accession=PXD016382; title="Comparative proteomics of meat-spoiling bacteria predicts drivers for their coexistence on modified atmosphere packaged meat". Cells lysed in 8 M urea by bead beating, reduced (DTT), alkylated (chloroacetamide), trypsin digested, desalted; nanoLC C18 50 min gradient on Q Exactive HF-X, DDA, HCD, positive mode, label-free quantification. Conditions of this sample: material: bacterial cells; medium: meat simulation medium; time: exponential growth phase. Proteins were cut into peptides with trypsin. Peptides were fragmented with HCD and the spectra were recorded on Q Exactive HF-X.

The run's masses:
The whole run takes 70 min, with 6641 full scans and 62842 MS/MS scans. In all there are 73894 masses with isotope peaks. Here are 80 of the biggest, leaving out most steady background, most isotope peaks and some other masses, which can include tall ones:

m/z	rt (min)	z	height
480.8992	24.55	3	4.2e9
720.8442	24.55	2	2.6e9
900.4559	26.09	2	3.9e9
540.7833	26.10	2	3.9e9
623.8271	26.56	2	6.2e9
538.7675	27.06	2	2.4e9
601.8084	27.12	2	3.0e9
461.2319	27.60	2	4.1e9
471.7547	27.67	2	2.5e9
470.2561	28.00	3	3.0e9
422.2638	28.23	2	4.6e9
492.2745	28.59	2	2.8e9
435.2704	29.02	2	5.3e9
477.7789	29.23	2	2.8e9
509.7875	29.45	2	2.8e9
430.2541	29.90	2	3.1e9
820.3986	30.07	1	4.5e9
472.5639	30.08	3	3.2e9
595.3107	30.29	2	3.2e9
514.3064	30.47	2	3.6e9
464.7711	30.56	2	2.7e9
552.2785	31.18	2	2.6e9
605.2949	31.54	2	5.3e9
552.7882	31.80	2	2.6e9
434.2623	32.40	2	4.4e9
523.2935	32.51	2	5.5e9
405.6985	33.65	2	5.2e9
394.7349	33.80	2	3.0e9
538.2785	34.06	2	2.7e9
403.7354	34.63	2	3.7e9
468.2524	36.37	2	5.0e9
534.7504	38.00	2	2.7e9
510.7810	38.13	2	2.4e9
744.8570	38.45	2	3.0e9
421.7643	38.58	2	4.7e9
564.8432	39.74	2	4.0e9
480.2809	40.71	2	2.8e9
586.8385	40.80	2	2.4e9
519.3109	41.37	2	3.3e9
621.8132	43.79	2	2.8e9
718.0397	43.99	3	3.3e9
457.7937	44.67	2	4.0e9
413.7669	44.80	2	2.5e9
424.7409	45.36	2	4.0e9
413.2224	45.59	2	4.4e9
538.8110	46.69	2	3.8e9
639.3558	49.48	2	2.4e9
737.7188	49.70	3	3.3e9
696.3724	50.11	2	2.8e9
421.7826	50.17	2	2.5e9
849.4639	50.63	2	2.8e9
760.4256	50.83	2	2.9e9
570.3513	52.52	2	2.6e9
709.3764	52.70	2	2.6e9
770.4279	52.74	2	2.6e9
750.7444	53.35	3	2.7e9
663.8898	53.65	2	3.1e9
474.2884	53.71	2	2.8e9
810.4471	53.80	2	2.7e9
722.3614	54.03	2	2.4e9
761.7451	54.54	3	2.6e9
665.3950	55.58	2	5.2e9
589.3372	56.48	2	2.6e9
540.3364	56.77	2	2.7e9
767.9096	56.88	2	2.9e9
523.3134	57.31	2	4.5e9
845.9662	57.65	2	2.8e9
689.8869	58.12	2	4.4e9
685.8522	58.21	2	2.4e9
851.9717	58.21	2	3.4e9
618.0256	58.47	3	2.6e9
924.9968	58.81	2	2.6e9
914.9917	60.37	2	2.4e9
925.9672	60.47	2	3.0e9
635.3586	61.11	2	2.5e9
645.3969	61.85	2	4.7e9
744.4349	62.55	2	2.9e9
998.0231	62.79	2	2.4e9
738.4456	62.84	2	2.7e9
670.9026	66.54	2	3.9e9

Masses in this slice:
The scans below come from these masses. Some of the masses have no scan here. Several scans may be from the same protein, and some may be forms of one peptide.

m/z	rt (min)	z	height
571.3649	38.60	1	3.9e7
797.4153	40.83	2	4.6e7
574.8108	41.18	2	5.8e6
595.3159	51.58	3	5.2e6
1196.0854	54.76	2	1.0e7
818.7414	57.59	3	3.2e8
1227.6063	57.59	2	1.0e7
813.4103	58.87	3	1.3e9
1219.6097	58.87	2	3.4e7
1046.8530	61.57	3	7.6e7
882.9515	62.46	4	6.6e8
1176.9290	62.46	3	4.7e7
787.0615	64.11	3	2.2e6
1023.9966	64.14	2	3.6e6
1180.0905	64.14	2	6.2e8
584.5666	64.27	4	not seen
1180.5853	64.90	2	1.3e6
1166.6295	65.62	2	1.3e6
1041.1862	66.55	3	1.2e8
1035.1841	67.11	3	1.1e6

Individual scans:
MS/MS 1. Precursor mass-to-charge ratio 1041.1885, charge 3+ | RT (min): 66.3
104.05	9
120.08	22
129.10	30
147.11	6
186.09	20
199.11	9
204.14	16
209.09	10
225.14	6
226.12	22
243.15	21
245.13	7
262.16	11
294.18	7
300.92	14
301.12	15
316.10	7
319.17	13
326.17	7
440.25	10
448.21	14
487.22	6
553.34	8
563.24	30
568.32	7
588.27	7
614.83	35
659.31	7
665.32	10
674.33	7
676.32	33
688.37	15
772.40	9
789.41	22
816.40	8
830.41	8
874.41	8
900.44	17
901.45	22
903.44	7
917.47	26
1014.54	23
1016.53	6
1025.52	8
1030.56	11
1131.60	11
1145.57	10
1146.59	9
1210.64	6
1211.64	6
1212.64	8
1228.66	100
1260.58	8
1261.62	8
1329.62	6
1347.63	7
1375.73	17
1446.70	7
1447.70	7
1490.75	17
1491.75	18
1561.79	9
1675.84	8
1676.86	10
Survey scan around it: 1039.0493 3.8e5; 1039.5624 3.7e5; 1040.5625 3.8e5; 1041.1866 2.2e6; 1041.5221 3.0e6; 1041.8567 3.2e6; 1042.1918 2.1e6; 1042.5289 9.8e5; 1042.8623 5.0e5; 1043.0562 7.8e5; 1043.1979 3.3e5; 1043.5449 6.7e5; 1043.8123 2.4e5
Annotation:
1228.66 → y11
614.83 → y11 2+
676.32 → y6
563.24 → y5
129.10 → y1-H2O
917.47 → y8
1014.54 → b9
226.12 → b2-NH3
789.41 → y7
901.45 → b8
120.08 → F immonium
243.15 → b2
186.09 → internal NA
1491.75 → y13 M+1
900.44 → y8-NH3
1490.75 → y13
1375.73 → y12
204.14 → y2
688.37 → y12 2+
301.12 → internal NAD
448.21 → y4
319.17 → y3
1030.56 → y9
1131.60 → y10
1676.86 → y15 M+1
1145.57 → b10
440.25 → internal PTIQ
665.32 → b12-H2O 2+
772.40 → y14-H2O 2+
199.11 → internal PT
104.05 → M immonium
1561.79 → y14
1675.84 → y15
816.40 → b15 2+
830.41 → b7
553.34 → internal PTIQI
1212.64 → y11-NH3 M+1
588.27 → internal PIDFD
326.17 → internal PID
1447.70 → b13 M+1
659.31 → internal PIDFDA
1347.63 → b12
1446.70 → b13
674.33 → b12 2+
568.32 → b5
245.13 → internal LM
147.11 → y1
1211.64 → y11-NH3
1329.62 → b12-H2O
225.14 → b2-H2O
1210.64 → y11-H2O
ID: NKPIDFDALMDSVNADFPTIQILDEDGK - 0.99

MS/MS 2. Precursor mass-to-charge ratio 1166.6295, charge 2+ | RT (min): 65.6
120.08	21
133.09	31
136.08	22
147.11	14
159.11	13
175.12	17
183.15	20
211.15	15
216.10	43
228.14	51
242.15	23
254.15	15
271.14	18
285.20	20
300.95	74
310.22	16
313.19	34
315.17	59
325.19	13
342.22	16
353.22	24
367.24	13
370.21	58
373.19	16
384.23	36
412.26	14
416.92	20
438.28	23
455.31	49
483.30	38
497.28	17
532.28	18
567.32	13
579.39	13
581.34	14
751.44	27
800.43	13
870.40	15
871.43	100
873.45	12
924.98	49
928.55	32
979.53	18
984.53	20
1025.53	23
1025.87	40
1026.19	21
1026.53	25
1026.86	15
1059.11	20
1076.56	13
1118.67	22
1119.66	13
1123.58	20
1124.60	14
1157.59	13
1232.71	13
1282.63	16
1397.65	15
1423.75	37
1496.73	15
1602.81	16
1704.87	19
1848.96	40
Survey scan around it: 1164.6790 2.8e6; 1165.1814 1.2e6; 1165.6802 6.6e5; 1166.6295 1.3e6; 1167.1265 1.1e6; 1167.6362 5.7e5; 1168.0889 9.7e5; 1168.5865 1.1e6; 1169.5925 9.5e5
Annotation:
370.21 → b5
455.31 → a6
483.30 → b6
313.19 → b4
751.44 → y7
242.15 → b3
136.08 → Y immonium
285.20 → a4
342.22 → a5
147.11 → y1
581.34 → y5
ID: AVAAGIPGVQVDGM(ox)DALAVYAVTK - 0.90

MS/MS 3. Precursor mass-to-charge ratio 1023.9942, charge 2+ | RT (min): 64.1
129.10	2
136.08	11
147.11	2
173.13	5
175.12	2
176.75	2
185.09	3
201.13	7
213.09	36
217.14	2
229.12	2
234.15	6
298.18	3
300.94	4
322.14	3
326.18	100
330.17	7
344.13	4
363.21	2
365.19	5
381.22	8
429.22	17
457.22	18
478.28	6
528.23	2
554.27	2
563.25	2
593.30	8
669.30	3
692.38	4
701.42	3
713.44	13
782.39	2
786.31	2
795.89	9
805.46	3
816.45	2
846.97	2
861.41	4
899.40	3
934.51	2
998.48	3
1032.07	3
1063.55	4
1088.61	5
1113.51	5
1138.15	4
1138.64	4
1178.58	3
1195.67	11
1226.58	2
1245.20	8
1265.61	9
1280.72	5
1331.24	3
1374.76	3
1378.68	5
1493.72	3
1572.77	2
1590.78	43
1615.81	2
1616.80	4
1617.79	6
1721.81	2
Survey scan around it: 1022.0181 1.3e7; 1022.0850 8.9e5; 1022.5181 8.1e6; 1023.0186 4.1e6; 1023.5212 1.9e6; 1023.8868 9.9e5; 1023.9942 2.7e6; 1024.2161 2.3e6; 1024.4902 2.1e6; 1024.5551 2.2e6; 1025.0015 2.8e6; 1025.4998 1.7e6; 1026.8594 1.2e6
Annotation:
326.18 → b3
1590.78 → y14
213.09 → b2
457.22 → b4
429.22 → a4
795.89 → y14 2+
1265.61 → y11
593.30 → y5
201.13 → internal LS
478.28 → y4
234.15 → y2
365.19 → y3
173.13 → internal LS-CO
1378.68 → y12
692.38 → y6
344.13 → internal MPD
861.41 → y15 2+
1063.55 → y9
298.18 → a3
1178.58 → y10
185.09 → a2
805.46 → y7
1493.72 → y13
669.30 → b6
1572.77 → y14-H2O
1721.81 → y15
129.10 → y1-H2O
147.11 → y1
528.23 → internal PDLSD
782.39 → b7
554.27 → b5
934.51 → y8
ID: PDLMPDLSDEELVDLMSK - 0.99

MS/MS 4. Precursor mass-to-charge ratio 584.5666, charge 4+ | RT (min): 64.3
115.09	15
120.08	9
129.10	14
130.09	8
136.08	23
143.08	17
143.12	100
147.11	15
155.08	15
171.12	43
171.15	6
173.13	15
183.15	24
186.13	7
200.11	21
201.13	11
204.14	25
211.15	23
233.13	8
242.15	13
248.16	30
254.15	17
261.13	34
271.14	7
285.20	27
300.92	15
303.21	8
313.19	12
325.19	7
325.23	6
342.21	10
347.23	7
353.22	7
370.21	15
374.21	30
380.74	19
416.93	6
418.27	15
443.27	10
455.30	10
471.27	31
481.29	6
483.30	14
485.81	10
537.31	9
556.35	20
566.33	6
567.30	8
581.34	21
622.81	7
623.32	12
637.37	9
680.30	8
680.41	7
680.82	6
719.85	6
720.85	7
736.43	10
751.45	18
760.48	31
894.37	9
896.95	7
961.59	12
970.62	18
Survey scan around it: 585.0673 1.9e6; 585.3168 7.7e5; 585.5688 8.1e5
Annotation:
143.12 → a2
171.12 → b2
248.16 → y2
285.20 → a4
136.08 → Y immonium
200.11 → internal AAG
581.34 → y5
751.45 → y7
254.15 → internal PGV
147.11 → y1
418.27 → y4
370.21 → b5
483.30 → b6
129.10 → y1-H2O
242.15 → b3
313.19 → b4
201.13 → y4-NH3 2+
455.30 → a6
130.09 → y1-NH3
325.19 → internal GIPG
347.23 → y3
680.41 → y6
ID: AVAAGIPGVQ(deam)VDGM(ox)DALAVYAVTK selected as M+2 - 0.65; else AVAAGIPGVQVDGM(ox)DALAVYAVTK selected as M+3 - 0.20
The extra dalton could be deamidation or an isotope peak.

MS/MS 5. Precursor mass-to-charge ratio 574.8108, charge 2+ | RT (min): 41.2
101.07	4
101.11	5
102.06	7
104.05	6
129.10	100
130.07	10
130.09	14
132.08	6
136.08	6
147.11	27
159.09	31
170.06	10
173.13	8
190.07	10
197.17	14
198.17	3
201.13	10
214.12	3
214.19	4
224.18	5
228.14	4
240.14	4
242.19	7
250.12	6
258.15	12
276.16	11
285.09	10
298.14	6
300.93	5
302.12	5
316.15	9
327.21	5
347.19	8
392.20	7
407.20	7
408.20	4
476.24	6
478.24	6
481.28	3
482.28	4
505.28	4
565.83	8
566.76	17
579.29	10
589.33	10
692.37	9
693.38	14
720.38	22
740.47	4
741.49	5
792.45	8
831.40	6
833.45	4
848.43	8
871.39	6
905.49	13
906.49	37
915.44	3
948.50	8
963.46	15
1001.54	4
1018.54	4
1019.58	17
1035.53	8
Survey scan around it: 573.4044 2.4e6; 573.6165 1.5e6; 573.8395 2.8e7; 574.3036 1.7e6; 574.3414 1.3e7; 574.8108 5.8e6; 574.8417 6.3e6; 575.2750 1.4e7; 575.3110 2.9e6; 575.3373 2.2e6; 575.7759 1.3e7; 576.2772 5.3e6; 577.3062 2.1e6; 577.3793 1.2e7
Annotation:
129.10 → y1-H2O
147.11 → y1
720.38 → y6
130.09 → y1-NH3
201.13 → b2
316.15 → b3
948.50 → y8
173.13 → a2
1035.53 → y9
392.20 → y3
298.14 → b3-H2O
104.05 → M immonium
101.11 → K immonium
101.07 → Q immonium
505.28 → y4
833.45 → y7
ID: LSDISQINMK - 0.99

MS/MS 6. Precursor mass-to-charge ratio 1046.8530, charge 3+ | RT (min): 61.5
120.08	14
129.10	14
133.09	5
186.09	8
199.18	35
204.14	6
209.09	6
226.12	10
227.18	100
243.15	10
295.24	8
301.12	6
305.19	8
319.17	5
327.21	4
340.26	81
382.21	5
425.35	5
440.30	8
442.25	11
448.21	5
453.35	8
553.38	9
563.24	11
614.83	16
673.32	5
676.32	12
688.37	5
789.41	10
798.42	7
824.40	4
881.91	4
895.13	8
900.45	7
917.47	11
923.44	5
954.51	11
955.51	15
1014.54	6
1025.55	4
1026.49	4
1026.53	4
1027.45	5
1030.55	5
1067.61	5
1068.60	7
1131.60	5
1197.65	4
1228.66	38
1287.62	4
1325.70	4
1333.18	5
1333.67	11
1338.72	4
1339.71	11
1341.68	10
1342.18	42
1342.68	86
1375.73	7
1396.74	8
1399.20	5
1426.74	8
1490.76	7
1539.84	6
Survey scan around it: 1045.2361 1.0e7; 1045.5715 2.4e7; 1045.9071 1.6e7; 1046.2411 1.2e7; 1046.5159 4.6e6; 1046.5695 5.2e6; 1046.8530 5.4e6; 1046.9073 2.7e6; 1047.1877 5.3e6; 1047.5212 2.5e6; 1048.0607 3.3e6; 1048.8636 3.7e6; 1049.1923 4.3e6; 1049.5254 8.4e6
Annotation:
1228.66 → y11
614.83 → y11 2+
129.10 → y1-H2O
120.08 → F immonium
676.32 → y6
563.24 → y5
917.47 → y8
789.41 → y7
226.12 → b2-NH3
243.15 → b2
1375.73 → y12
1490.76 → y13
900.45 → y8-NH3
1014.54 → b9
204.14 → y2
301.12 → internal NAD
1030.55 → y9
448.21 → y4
319.17 → y3
1131.60 → y10
673.32 → b12-H2O 2+
688.37 → y12 2+
881.91 → b16 2+
824.40 → b15 2+
ID: NKPIDFDALM(ox)DSVNADFPTIQILDEDGK selected as M+1 - 0.98

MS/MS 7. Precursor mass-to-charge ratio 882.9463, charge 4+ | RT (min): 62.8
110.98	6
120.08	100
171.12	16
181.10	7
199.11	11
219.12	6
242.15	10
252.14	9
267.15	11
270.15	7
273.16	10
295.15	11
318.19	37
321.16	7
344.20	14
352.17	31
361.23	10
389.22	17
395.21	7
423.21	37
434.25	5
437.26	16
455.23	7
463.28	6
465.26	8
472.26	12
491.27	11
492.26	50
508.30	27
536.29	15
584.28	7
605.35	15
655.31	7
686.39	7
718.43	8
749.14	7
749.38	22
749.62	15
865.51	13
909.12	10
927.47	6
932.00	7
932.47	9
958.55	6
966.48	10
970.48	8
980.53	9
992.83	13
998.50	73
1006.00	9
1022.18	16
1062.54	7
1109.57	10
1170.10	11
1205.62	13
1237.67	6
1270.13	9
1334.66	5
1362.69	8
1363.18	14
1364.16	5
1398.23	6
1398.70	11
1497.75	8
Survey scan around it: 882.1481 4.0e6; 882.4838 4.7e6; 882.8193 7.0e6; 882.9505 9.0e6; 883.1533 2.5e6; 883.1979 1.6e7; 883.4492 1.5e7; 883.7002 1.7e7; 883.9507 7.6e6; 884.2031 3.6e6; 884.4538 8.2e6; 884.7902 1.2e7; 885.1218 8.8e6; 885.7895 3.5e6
Annotation:
120.08 → F immonium
998.50 → y27 3+
492.26 → y4
318.19 → b3
423.21 → internal GFFA
352.17 → internal GFF
508.30 → a5
749.38 → y12 2+
437.26 → a4
171.12 → b2
1022.18 → y28 3+
605.35 → y5
536.29 → b5
865.51 → y7
1205.62 → y21 2+
267.15 → internal FF-CO
295.15 → internal FF
1170.10 → y20 2+
199.11 → internal PT
242.15 → internal QL
1109.57 → y9
1006.00 → y17 2+
980.53 → y8
1270.13 → y22 2+
252.14 → internal APT-H2O
932.47 → y25 3+
1497.75 → y12
718.43 → y6
970.48 → y16 2+
465.26 → b4
395.21 → y3
455.23 → internal PTAGQ
321.16 → y2-NH3
181.10 → internal PT-H2O
270.15 → internal APT
1062.54 → y18 2+
584.28 → internal PTAGQE
219.12 → internal FA
1237.67 → y10
ID: LGFFAPTAGQEASQLASHFAMEKEDFLLPGYR - 0.99

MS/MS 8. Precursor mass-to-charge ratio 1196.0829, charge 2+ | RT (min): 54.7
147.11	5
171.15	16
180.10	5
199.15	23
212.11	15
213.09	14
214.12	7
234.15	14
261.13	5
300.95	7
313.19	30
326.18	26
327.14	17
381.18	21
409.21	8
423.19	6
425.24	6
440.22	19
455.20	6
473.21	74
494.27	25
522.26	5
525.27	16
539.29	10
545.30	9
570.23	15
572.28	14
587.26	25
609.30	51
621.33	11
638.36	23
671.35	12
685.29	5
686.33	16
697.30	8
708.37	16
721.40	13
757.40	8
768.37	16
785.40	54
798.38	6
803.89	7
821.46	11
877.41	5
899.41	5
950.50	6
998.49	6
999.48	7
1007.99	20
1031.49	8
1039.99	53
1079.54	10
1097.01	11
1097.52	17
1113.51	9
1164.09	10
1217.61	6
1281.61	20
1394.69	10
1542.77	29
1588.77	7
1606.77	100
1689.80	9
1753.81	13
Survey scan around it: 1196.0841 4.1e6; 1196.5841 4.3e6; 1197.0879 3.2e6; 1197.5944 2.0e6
Annotation:
1606.77 → y14
473.21 → internal PDLM(ox)
785.40 → b7
1039.99 → y18 2+
609.30 → y5
313.19 → b3
1542.77 → y14-CH4SO
326.18 → internal PDL
494.27 → y4
638.36 → b6
199.15 → b2
381.18 → y3
1281.61 → y11
1007.99 → y18-CH4SO 2+
440.22 → internal NPDL
327.14 → internal NPD
1097.52 → y19 2+ M+1
768.37 → b7-NH3
525.27 → b5
708.37 → y6
171.15 → a2
212.11 → internal NP
234.15 → y2
213.09 → internal PD
721.40 → b7-CH4SO
1753.81 → y15
621.33 → b6-NH3
1097.01 → y19 2+
821.46 → y7
1079.54 → y9
1394.69 → y12
1164.09 → precursor-CH4SO 2+
1689.80 → y15-CH4SO
545.30 → y5-CH4SO
757.40 → a7
803.89 → y14 2+
1588.77 → y14-H2O
214.12 → internal VN
950.50 → y8
1217.61 → y11-CH4SO
685.29 → internal PDLM(ox)PD
877.41 → y15 2+
261.13 → internal LM(ox)
147.11 → y1
ID: VVNPDLM(ox)PDLSDEELVDLM(ox)SK - 0.99

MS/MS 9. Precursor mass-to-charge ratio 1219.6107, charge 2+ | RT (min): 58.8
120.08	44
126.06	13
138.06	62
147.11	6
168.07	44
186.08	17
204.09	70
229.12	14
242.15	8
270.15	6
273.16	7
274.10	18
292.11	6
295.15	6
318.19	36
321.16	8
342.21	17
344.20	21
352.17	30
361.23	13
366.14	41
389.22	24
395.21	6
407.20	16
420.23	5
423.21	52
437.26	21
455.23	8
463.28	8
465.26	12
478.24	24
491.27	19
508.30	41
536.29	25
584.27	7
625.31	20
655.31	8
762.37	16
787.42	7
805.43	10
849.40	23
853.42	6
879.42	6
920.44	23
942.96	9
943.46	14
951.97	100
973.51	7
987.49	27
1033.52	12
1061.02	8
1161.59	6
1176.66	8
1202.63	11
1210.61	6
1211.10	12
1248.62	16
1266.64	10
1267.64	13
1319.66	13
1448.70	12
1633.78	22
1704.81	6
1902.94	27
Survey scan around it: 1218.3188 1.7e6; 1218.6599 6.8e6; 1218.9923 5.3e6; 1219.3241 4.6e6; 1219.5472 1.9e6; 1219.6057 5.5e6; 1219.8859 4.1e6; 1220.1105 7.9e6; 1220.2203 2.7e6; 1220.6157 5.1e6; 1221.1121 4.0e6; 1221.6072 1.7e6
Compared with scan 7, the neutral mass is about 1090.55 Da lighter. Shared peaks include that scan's b3, b4 and b5. Moved by the same mass: scan 7's y10 to 147.11 (y1 here), y12 to 407.20 (y3 here).
Annotation:
951.97 → y18 2+
423.21 → internal GFFA
120.08 → F immonium
508.30 → a5
318.19 → b3
352.17 → internal GFF
987.49 → y19 2+
1902.94 → y18
536.29 → b5
478.24 → y4
920.44 → y8
849.40 → y7
1633.78 → y15
437.26 → a4
625.31 → y5
407.20 → y3
762.37 → y6
1248.62 → y11
943.46 → y18-NH3 2+
1319.66 → y12
1033.52 → y9
1448.70 → y13
465.26 → b4
1211.10 → precursor-NH3 2+
805.43 → b8
942.96 → y18-H2O 2+
242.15 → internal QL
455.23 → internal PTAGQ
1061.02 → y20 2+
787.42 → b8-H2O
584.27 → internal PTAGQE
1161.59 → y10
1210.61 → precursor-H2O 2+
270.15 → internal APT
147.11 → y1
1704.81 → y16
295.15 → internal FF
ID: LGFFAPTAGQEASQLASHFAMEK - 0.99

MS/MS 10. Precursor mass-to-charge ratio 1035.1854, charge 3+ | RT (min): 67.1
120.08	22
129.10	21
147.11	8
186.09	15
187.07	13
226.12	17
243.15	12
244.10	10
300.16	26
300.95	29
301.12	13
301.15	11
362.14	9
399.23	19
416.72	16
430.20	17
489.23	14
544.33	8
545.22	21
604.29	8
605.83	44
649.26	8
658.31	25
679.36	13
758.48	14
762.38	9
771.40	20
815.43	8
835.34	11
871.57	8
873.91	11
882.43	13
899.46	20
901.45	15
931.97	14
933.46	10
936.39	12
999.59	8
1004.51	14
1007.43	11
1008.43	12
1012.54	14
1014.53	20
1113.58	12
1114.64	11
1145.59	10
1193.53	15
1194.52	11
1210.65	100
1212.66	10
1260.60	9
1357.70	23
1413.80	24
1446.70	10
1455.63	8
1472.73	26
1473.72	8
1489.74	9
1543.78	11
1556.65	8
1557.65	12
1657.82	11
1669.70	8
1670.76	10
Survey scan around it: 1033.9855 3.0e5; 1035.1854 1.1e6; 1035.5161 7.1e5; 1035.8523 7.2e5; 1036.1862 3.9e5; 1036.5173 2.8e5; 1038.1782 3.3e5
Against scan 1, the neutral mass is about 18.01 Da lighter. Shared peaks include that scan's b2, b8, b9, b10, b13 and y1. Moved by the same mass: that scan's y3 to 301.15, y4 to 430.20, y5 to 545.22, y6 to 658.31, y7 to 771.40.
Annotation:
1210.65 → y11
605.83 → y11 2+
1472.73 → y13
300.16 → internal DAL
658.31 → y6
1357.70 → y12
120.08 → F immonium
129.10 → y1-H2O
545.22 → y5
771.40 → y7
899.46 → y8
1014.53 → b9
226.12 → b2-NH3
430.20 → y4
901.45 → b8
186.09 → internal NA
1012.54 → y9
187.07 → internal DA
679.36 → y12 2+
301.12 → internal NAD
882.43 → y8-NH3
1113.58 → y10
243.15 → b2
1543.78 → y14
301.15 → y3
1657.82 → y15
873.91 → b16 2+
1145.59 → b10
1446.70 → b13
1260.60 → b11
147.11 → y1
ID: NKPIDFDALMDSVNADFPTIQILDED(-h2o)GK - 0.80; else NKPIDFDALMDSVNADFPTIQILDE(-h2o)DGK - 0.05
Same sequence; the site is what is uncertain.

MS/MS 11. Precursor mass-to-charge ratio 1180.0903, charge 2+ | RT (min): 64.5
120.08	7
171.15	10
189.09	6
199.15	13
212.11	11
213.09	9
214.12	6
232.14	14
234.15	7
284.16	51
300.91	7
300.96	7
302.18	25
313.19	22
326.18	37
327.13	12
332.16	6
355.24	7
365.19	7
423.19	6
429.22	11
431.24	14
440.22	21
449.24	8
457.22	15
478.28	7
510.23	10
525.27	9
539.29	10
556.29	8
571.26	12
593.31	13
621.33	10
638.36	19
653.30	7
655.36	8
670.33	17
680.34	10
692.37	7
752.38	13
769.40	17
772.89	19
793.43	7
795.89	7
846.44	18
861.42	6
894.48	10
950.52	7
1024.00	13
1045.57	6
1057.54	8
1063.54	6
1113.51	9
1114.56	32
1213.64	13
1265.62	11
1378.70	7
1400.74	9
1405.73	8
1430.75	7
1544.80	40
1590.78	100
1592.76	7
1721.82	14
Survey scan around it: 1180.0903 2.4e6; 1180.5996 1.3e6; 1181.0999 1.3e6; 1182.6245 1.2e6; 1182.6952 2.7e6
Against scan 8, the neutral mass is about 31.99 Da lighter. The peaks in common include that scan's b2, b3, b5, b6 and y2. Shifted by that mass, divided by the ion's charge: scan 8's y15 to 1721.82, y18 2+ to 1024.00.
Annotation:
1590.78 → y14
326.18 → internal PDL
313.19 → b3
440.22 → internal NPDL
638.36 → b6
769.40 → b7
457.22 → internal PDLM
1721.82 → y15
199.15 → b2
1024.00 → y18 2+
593.31 → y5
752.38 → b7-NH3
327.13 → internal NPD
1265.62 → y11
621.33 → b6-NH3
171.15 → a2
525.27 → b5
234.15 → y2
365.19 → y3
478.28 → y4
692.37 → y6
1378.70 → y12
795.89 → y14 2+
1063.54 → y9
ID: VVNPDLMPDLSDEELVDLMSK - 0.99

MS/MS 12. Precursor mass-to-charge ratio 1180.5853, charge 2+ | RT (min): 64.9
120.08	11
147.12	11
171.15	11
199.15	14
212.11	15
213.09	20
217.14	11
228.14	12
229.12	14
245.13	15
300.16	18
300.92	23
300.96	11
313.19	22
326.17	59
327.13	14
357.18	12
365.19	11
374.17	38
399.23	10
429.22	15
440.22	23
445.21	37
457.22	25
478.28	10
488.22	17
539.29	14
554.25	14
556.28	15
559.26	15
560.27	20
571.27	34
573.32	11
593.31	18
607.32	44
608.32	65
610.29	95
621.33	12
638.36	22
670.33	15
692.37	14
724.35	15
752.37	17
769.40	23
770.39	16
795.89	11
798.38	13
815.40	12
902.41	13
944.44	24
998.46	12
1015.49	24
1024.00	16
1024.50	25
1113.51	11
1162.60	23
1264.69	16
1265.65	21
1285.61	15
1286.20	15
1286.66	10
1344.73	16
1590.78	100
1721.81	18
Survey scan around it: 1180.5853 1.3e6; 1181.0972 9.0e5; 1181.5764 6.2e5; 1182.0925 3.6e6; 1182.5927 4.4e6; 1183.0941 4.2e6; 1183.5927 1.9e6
Annotation:
1590.78 → y14
326.17 → internal PDL
457.22 → internal PDLM
1024.50 → y18 2+ M+1
1015.49 → y18-NH3 2+
440.22 → internal NPDL
769.40 → b7
313.19 → b3
638.36 → b6
593.31 → y5
1721.81 → y15
752.37 → b7-NH3
1024.00 → y18 2+
692.37 → y6
199.15 → b2
327.13 → internal NPD
621.33 → b6-NH3
171.15 → a2
147.12 → y1
795.89 → y14 2+
365.19 → y3
478.28 → y4
ID: VVNPDLMPDLSDEELVDLMSK selected as M+1 - 0.90

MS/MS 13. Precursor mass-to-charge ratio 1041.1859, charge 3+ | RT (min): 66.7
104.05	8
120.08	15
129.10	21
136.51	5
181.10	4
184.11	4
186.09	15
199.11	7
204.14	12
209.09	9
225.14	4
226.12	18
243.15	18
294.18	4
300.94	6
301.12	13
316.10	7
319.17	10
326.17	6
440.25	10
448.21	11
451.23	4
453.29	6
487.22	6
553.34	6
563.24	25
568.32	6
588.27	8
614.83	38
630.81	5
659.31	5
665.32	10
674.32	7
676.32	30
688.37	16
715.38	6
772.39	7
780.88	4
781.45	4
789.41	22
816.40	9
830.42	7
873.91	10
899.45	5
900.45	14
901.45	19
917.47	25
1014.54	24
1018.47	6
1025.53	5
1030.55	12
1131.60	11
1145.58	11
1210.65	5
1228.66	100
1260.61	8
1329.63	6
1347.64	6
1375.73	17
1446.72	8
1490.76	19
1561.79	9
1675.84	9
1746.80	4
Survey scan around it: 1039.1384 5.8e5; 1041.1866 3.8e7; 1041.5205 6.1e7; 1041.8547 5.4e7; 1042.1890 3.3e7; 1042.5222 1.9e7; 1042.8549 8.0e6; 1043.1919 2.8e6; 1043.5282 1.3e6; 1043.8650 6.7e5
The same precursor as scan 1 and at about the same time. Recurring here: that scan's y10, y11, y11 2+, y12, y12 2+, y13, y14 and y15.
Annotation:
1228.66 → y11
614.83 → y11 2+
676.32 → y6
563.24 → y5
917.47 → y8
1014.54 → b9
789.41 → y7
129.10 → y1-H2O
1490.76 → y13
901.45 → b8
243.15 → b2
226.12 → b2-NH3
1375.73 → y12
688.37 → y12 2+
120.08 → F immonium
186.09 → internal NA
900.45 → y8-NH3
301.12 → internal NAD
1030.55 → y9
204.14 → y2
1145.58 → b10
448.21 → y4
1131.60 → y10
873.91 → b16 2+
665.32 → b12-H2O 2+
319.17 → y3
440.25 → internal PTIQ
1675.84 → y15
1561.79 → y14
816.40 → b15 2+
1260.61 → b11
1446.72 → b13
104.05 → M immonium
588.27 → internal PIDFD
674.32 → b12 2+
830.42 → b7
199.11 → internal PT
772.39 → y14-H2O 2+
1347.64 → b12
326.17 → internal PID
553.34 → internal PTIQI
715.38 → b6
568.32 → b5
1329.63 → b12-H2O
453.29 → b4
1210.65 → y11-H2O
659.31 → internal PIDFDA
899.45 → y8-H2O
630.81 → b11 2+
181.10 → internal PT-H2O
451.23 → b8 2+
780.88 → b14 2+
225.14 → b2-H2O
ID: NKPIDFDALMDSVNADFPTIQILDEDGK - 0.99

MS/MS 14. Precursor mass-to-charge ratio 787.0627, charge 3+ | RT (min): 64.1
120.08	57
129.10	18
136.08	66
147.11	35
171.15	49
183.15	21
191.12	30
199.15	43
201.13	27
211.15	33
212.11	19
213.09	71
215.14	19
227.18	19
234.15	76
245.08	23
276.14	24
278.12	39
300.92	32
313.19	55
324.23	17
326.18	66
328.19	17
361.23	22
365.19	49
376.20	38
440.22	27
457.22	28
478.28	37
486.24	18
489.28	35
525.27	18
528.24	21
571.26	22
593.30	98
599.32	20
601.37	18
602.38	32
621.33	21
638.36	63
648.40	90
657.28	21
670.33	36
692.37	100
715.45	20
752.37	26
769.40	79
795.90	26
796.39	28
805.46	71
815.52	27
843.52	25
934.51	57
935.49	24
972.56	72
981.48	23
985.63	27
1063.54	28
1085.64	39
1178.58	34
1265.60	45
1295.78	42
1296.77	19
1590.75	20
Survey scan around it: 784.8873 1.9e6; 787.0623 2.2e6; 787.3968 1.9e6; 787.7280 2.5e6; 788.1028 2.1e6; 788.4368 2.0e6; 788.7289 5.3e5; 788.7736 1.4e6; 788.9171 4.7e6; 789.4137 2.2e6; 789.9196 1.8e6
The same neutral mass as scan 11, in a different charge state and at about the same time. Shared peaks include scan 11's y2, y3, y4, y5, y6, y9, y11 and y14 2+.
Annotation:
692.37 → y6
593.30 → y5
769.40 → b7
234.15 → y2
805.46 → y7
213.09 → internal PD
326.18 → internal PDL
638.36 → b6
934.51 → y8
313.19 → b3
365.19 → y3
171.15 → a2
1265.60 → y11
199.15 → b2
478.28 → y4
147.11 → y1
1178.58 → y10
457.22 → internal PDLM
1063.54 → y9
201.13 → internal LS
440.22 → internal NPDL
752.37 → b7-NH3
795.90 → y14 2+
981.48 → b9
245.08 → internal DE
528.24 → internal PDLSD
621.33 → b6-NH3
657.28 → internal PDLSDE
212.11 → internal NP
129.10 → y1-H2O
525.27 → b5
328.19 → internal LVD
ID: VVNPDLMPDLSDEELVDLMSK - 0.99

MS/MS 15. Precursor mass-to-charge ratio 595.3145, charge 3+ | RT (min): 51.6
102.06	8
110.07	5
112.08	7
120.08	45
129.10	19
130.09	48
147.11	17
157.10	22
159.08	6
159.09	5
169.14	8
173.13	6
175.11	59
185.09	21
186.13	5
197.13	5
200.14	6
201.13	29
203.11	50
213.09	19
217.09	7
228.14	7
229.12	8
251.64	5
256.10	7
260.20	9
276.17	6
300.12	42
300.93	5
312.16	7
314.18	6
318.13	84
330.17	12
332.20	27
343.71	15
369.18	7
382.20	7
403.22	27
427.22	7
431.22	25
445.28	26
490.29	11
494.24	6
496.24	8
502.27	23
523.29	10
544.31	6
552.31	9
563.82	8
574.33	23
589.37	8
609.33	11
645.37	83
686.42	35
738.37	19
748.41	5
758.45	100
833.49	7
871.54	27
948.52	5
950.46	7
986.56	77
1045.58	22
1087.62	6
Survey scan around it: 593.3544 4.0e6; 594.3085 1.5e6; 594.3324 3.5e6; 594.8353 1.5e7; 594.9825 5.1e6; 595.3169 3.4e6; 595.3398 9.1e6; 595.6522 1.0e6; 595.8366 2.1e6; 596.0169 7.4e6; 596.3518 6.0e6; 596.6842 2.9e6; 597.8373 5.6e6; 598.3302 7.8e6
Annotation:
130.09 → y1-NH3
120.08 → F immonium
686.42 → y6
1045.58 → y9
129.10 → y1-H2O
738.37 → b6
147.11 → y1
343.71 → y6 2+
330.17 → internal VTE
609.33 → b5
490.29 → y4
523.29 → y9 2+
260.20 → y2
496.24 → b4
589.37 → y5
102.06 → E immonium
950.46 → b8
833.49 → y7
312.16 → internal VTE-H2O
382.20 → b3
494.24 → internal HNLE
110.07 → H immonium
948.52 → y8
ID: MIHNLEPDFPVTELK selected as M+1 - 0.99

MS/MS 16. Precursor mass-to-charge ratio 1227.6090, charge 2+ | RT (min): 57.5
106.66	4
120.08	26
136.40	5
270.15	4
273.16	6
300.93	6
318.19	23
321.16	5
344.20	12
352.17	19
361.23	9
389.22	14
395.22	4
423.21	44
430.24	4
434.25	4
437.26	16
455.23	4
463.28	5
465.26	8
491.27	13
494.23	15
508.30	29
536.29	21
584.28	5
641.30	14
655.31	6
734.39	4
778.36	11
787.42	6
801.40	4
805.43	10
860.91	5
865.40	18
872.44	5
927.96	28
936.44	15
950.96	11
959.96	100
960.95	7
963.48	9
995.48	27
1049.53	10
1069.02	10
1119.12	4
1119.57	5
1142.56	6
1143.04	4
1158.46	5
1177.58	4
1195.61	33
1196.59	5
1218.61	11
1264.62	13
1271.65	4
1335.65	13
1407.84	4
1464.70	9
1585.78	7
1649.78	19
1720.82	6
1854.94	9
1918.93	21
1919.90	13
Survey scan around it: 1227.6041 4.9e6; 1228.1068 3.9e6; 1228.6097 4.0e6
Against scan 9, this peptide measures about 16.00 Da heavier. Shared peaks include that scan's b3, b4, b5 and b8. Shifted by that mass: that scan's y4 to 494.23, y5 to 641.30, y6 to 778.36, y7 to 865.40, y8 to 936.44.
Annotation:
959.96 → y18 2+
423.21 → internal GFFA
1195.61 → precursor-CH4SO 2+
508.30 → a5
927.96 → y18-CH4SO 2+
995.48 → y19 2+
120.08 → F immonium
318.19 → b3
1918.93 → y18
536.29 → b5
352.17 → internal GFF
1649.78 → y15
865.40 → y7
437.26 → a4
936.44 → y8
494.23 → y4
641.30 → y5
1335.65 → y12
1264.62 → y11
1218.61 → precursor-H2O 2+
950.96 → y18-H2O 2+
778.36 → y6
805.43 → b8
1049.53 → y9
1069.02 → y20 2+
963.48 → y19-CH4SO 2+
1464.70 → y13
465.26 → b4
1585.78 → y15-CH4SO
787.42 → b8-H2O
1142.56 → y21 2+
1720.82 → y16
872.44 → y8-CH4SO
584.28 → internal PTAGQE
860.91 → y16 2+
1177.58 → y10
1271.65 → y12-CH4SO
801.40 → y7-CH4SO
455.23 → internal PTAGQ
270.15 → internal APT
734.39 → b7
430.24 → y4-CH4SO
ID: LGFFAPTAGQEASQLASHFAM(ox)EK - 0.99

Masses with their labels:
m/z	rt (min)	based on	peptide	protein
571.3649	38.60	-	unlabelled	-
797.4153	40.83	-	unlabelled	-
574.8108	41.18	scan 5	LSDISQINMK	MarR family winged helix-turn-helix transcriptional regulator (A0AAW9K5T4)
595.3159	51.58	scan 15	MIHNLEPDFPVTELK selected as M+1	MarR family winged helix-turn-helix transcriptional regulator (A0AAW9K5T4)
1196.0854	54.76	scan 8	VVNPDLM(ox)PDLSDEELVDLM(ox)SK	pdhA
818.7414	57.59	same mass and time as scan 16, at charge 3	LGFFAPTAGQEASQLASHFAM(ox)EK	pdhA
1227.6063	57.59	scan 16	LGFFAPTAGQEASQLASHFAM(ox)EK	pdhA
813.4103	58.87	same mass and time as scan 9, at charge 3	LGFFAPTAGQEASQLASHFAMEK	pdhA
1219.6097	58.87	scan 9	LGFFAPTAGQEASQLASHFAMEK	pdhA
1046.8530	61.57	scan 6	NKPIDFDALM(ox)DSVNADFPTIQILDEDGK selected as M+1	pdhA
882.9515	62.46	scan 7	LGFFAPTAGQEASQLASHFAMEKEDFLLPGYR	pdhA
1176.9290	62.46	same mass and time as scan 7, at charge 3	LGFFAPTAGQEASQLASHFAMEKEDFLLPGYR	pdhA
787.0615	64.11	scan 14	VVNPDLMPDLSDEELVDLMSK	pdhA
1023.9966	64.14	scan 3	PDLMPDLSDEELVDLMSK	pdhA
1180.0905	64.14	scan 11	VVNPDLMPDLSDEELVDLMSK	pdhA
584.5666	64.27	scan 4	AVAAGIPGVQ(deam)VDGM(ox)DALAVYAVTK selected as M+2 (uncertain)	a variant or close relative of pdhA
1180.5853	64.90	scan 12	VVNPDLMPDLSDEELVDLMSK selected as M+1	pdhA
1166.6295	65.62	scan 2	AVAAGIPGVQVDGM(ox)DALAVYAVTK	a variant or close relative of pdhA
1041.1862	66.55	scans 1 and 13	NKPIDFDALMDSVNADFPTIQILDEDGK	pdhA
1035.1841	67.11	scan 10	NKPIDFDALMDSVNADFPTIQILDED(-h2o)GK (site uncertain)	pdhA

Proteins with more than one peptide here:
- Scans 1, 2, 3, 4, 6, 7, 8, 9, 10, 11, 12, 13, 14 and 16: 6 peptides of Pyruvate dehydrogenase E1 component subunit alpha (pdhA, A0AAW9K911) or of its close relatives.
- Scans 5 and 15: 2 peptides of MarR family winged helix-turn-helix transcriptional regulator (RAK27_03395, A0AAW9K5T4). These scans cover residues 3-12 and 136-150 of its 171 residues.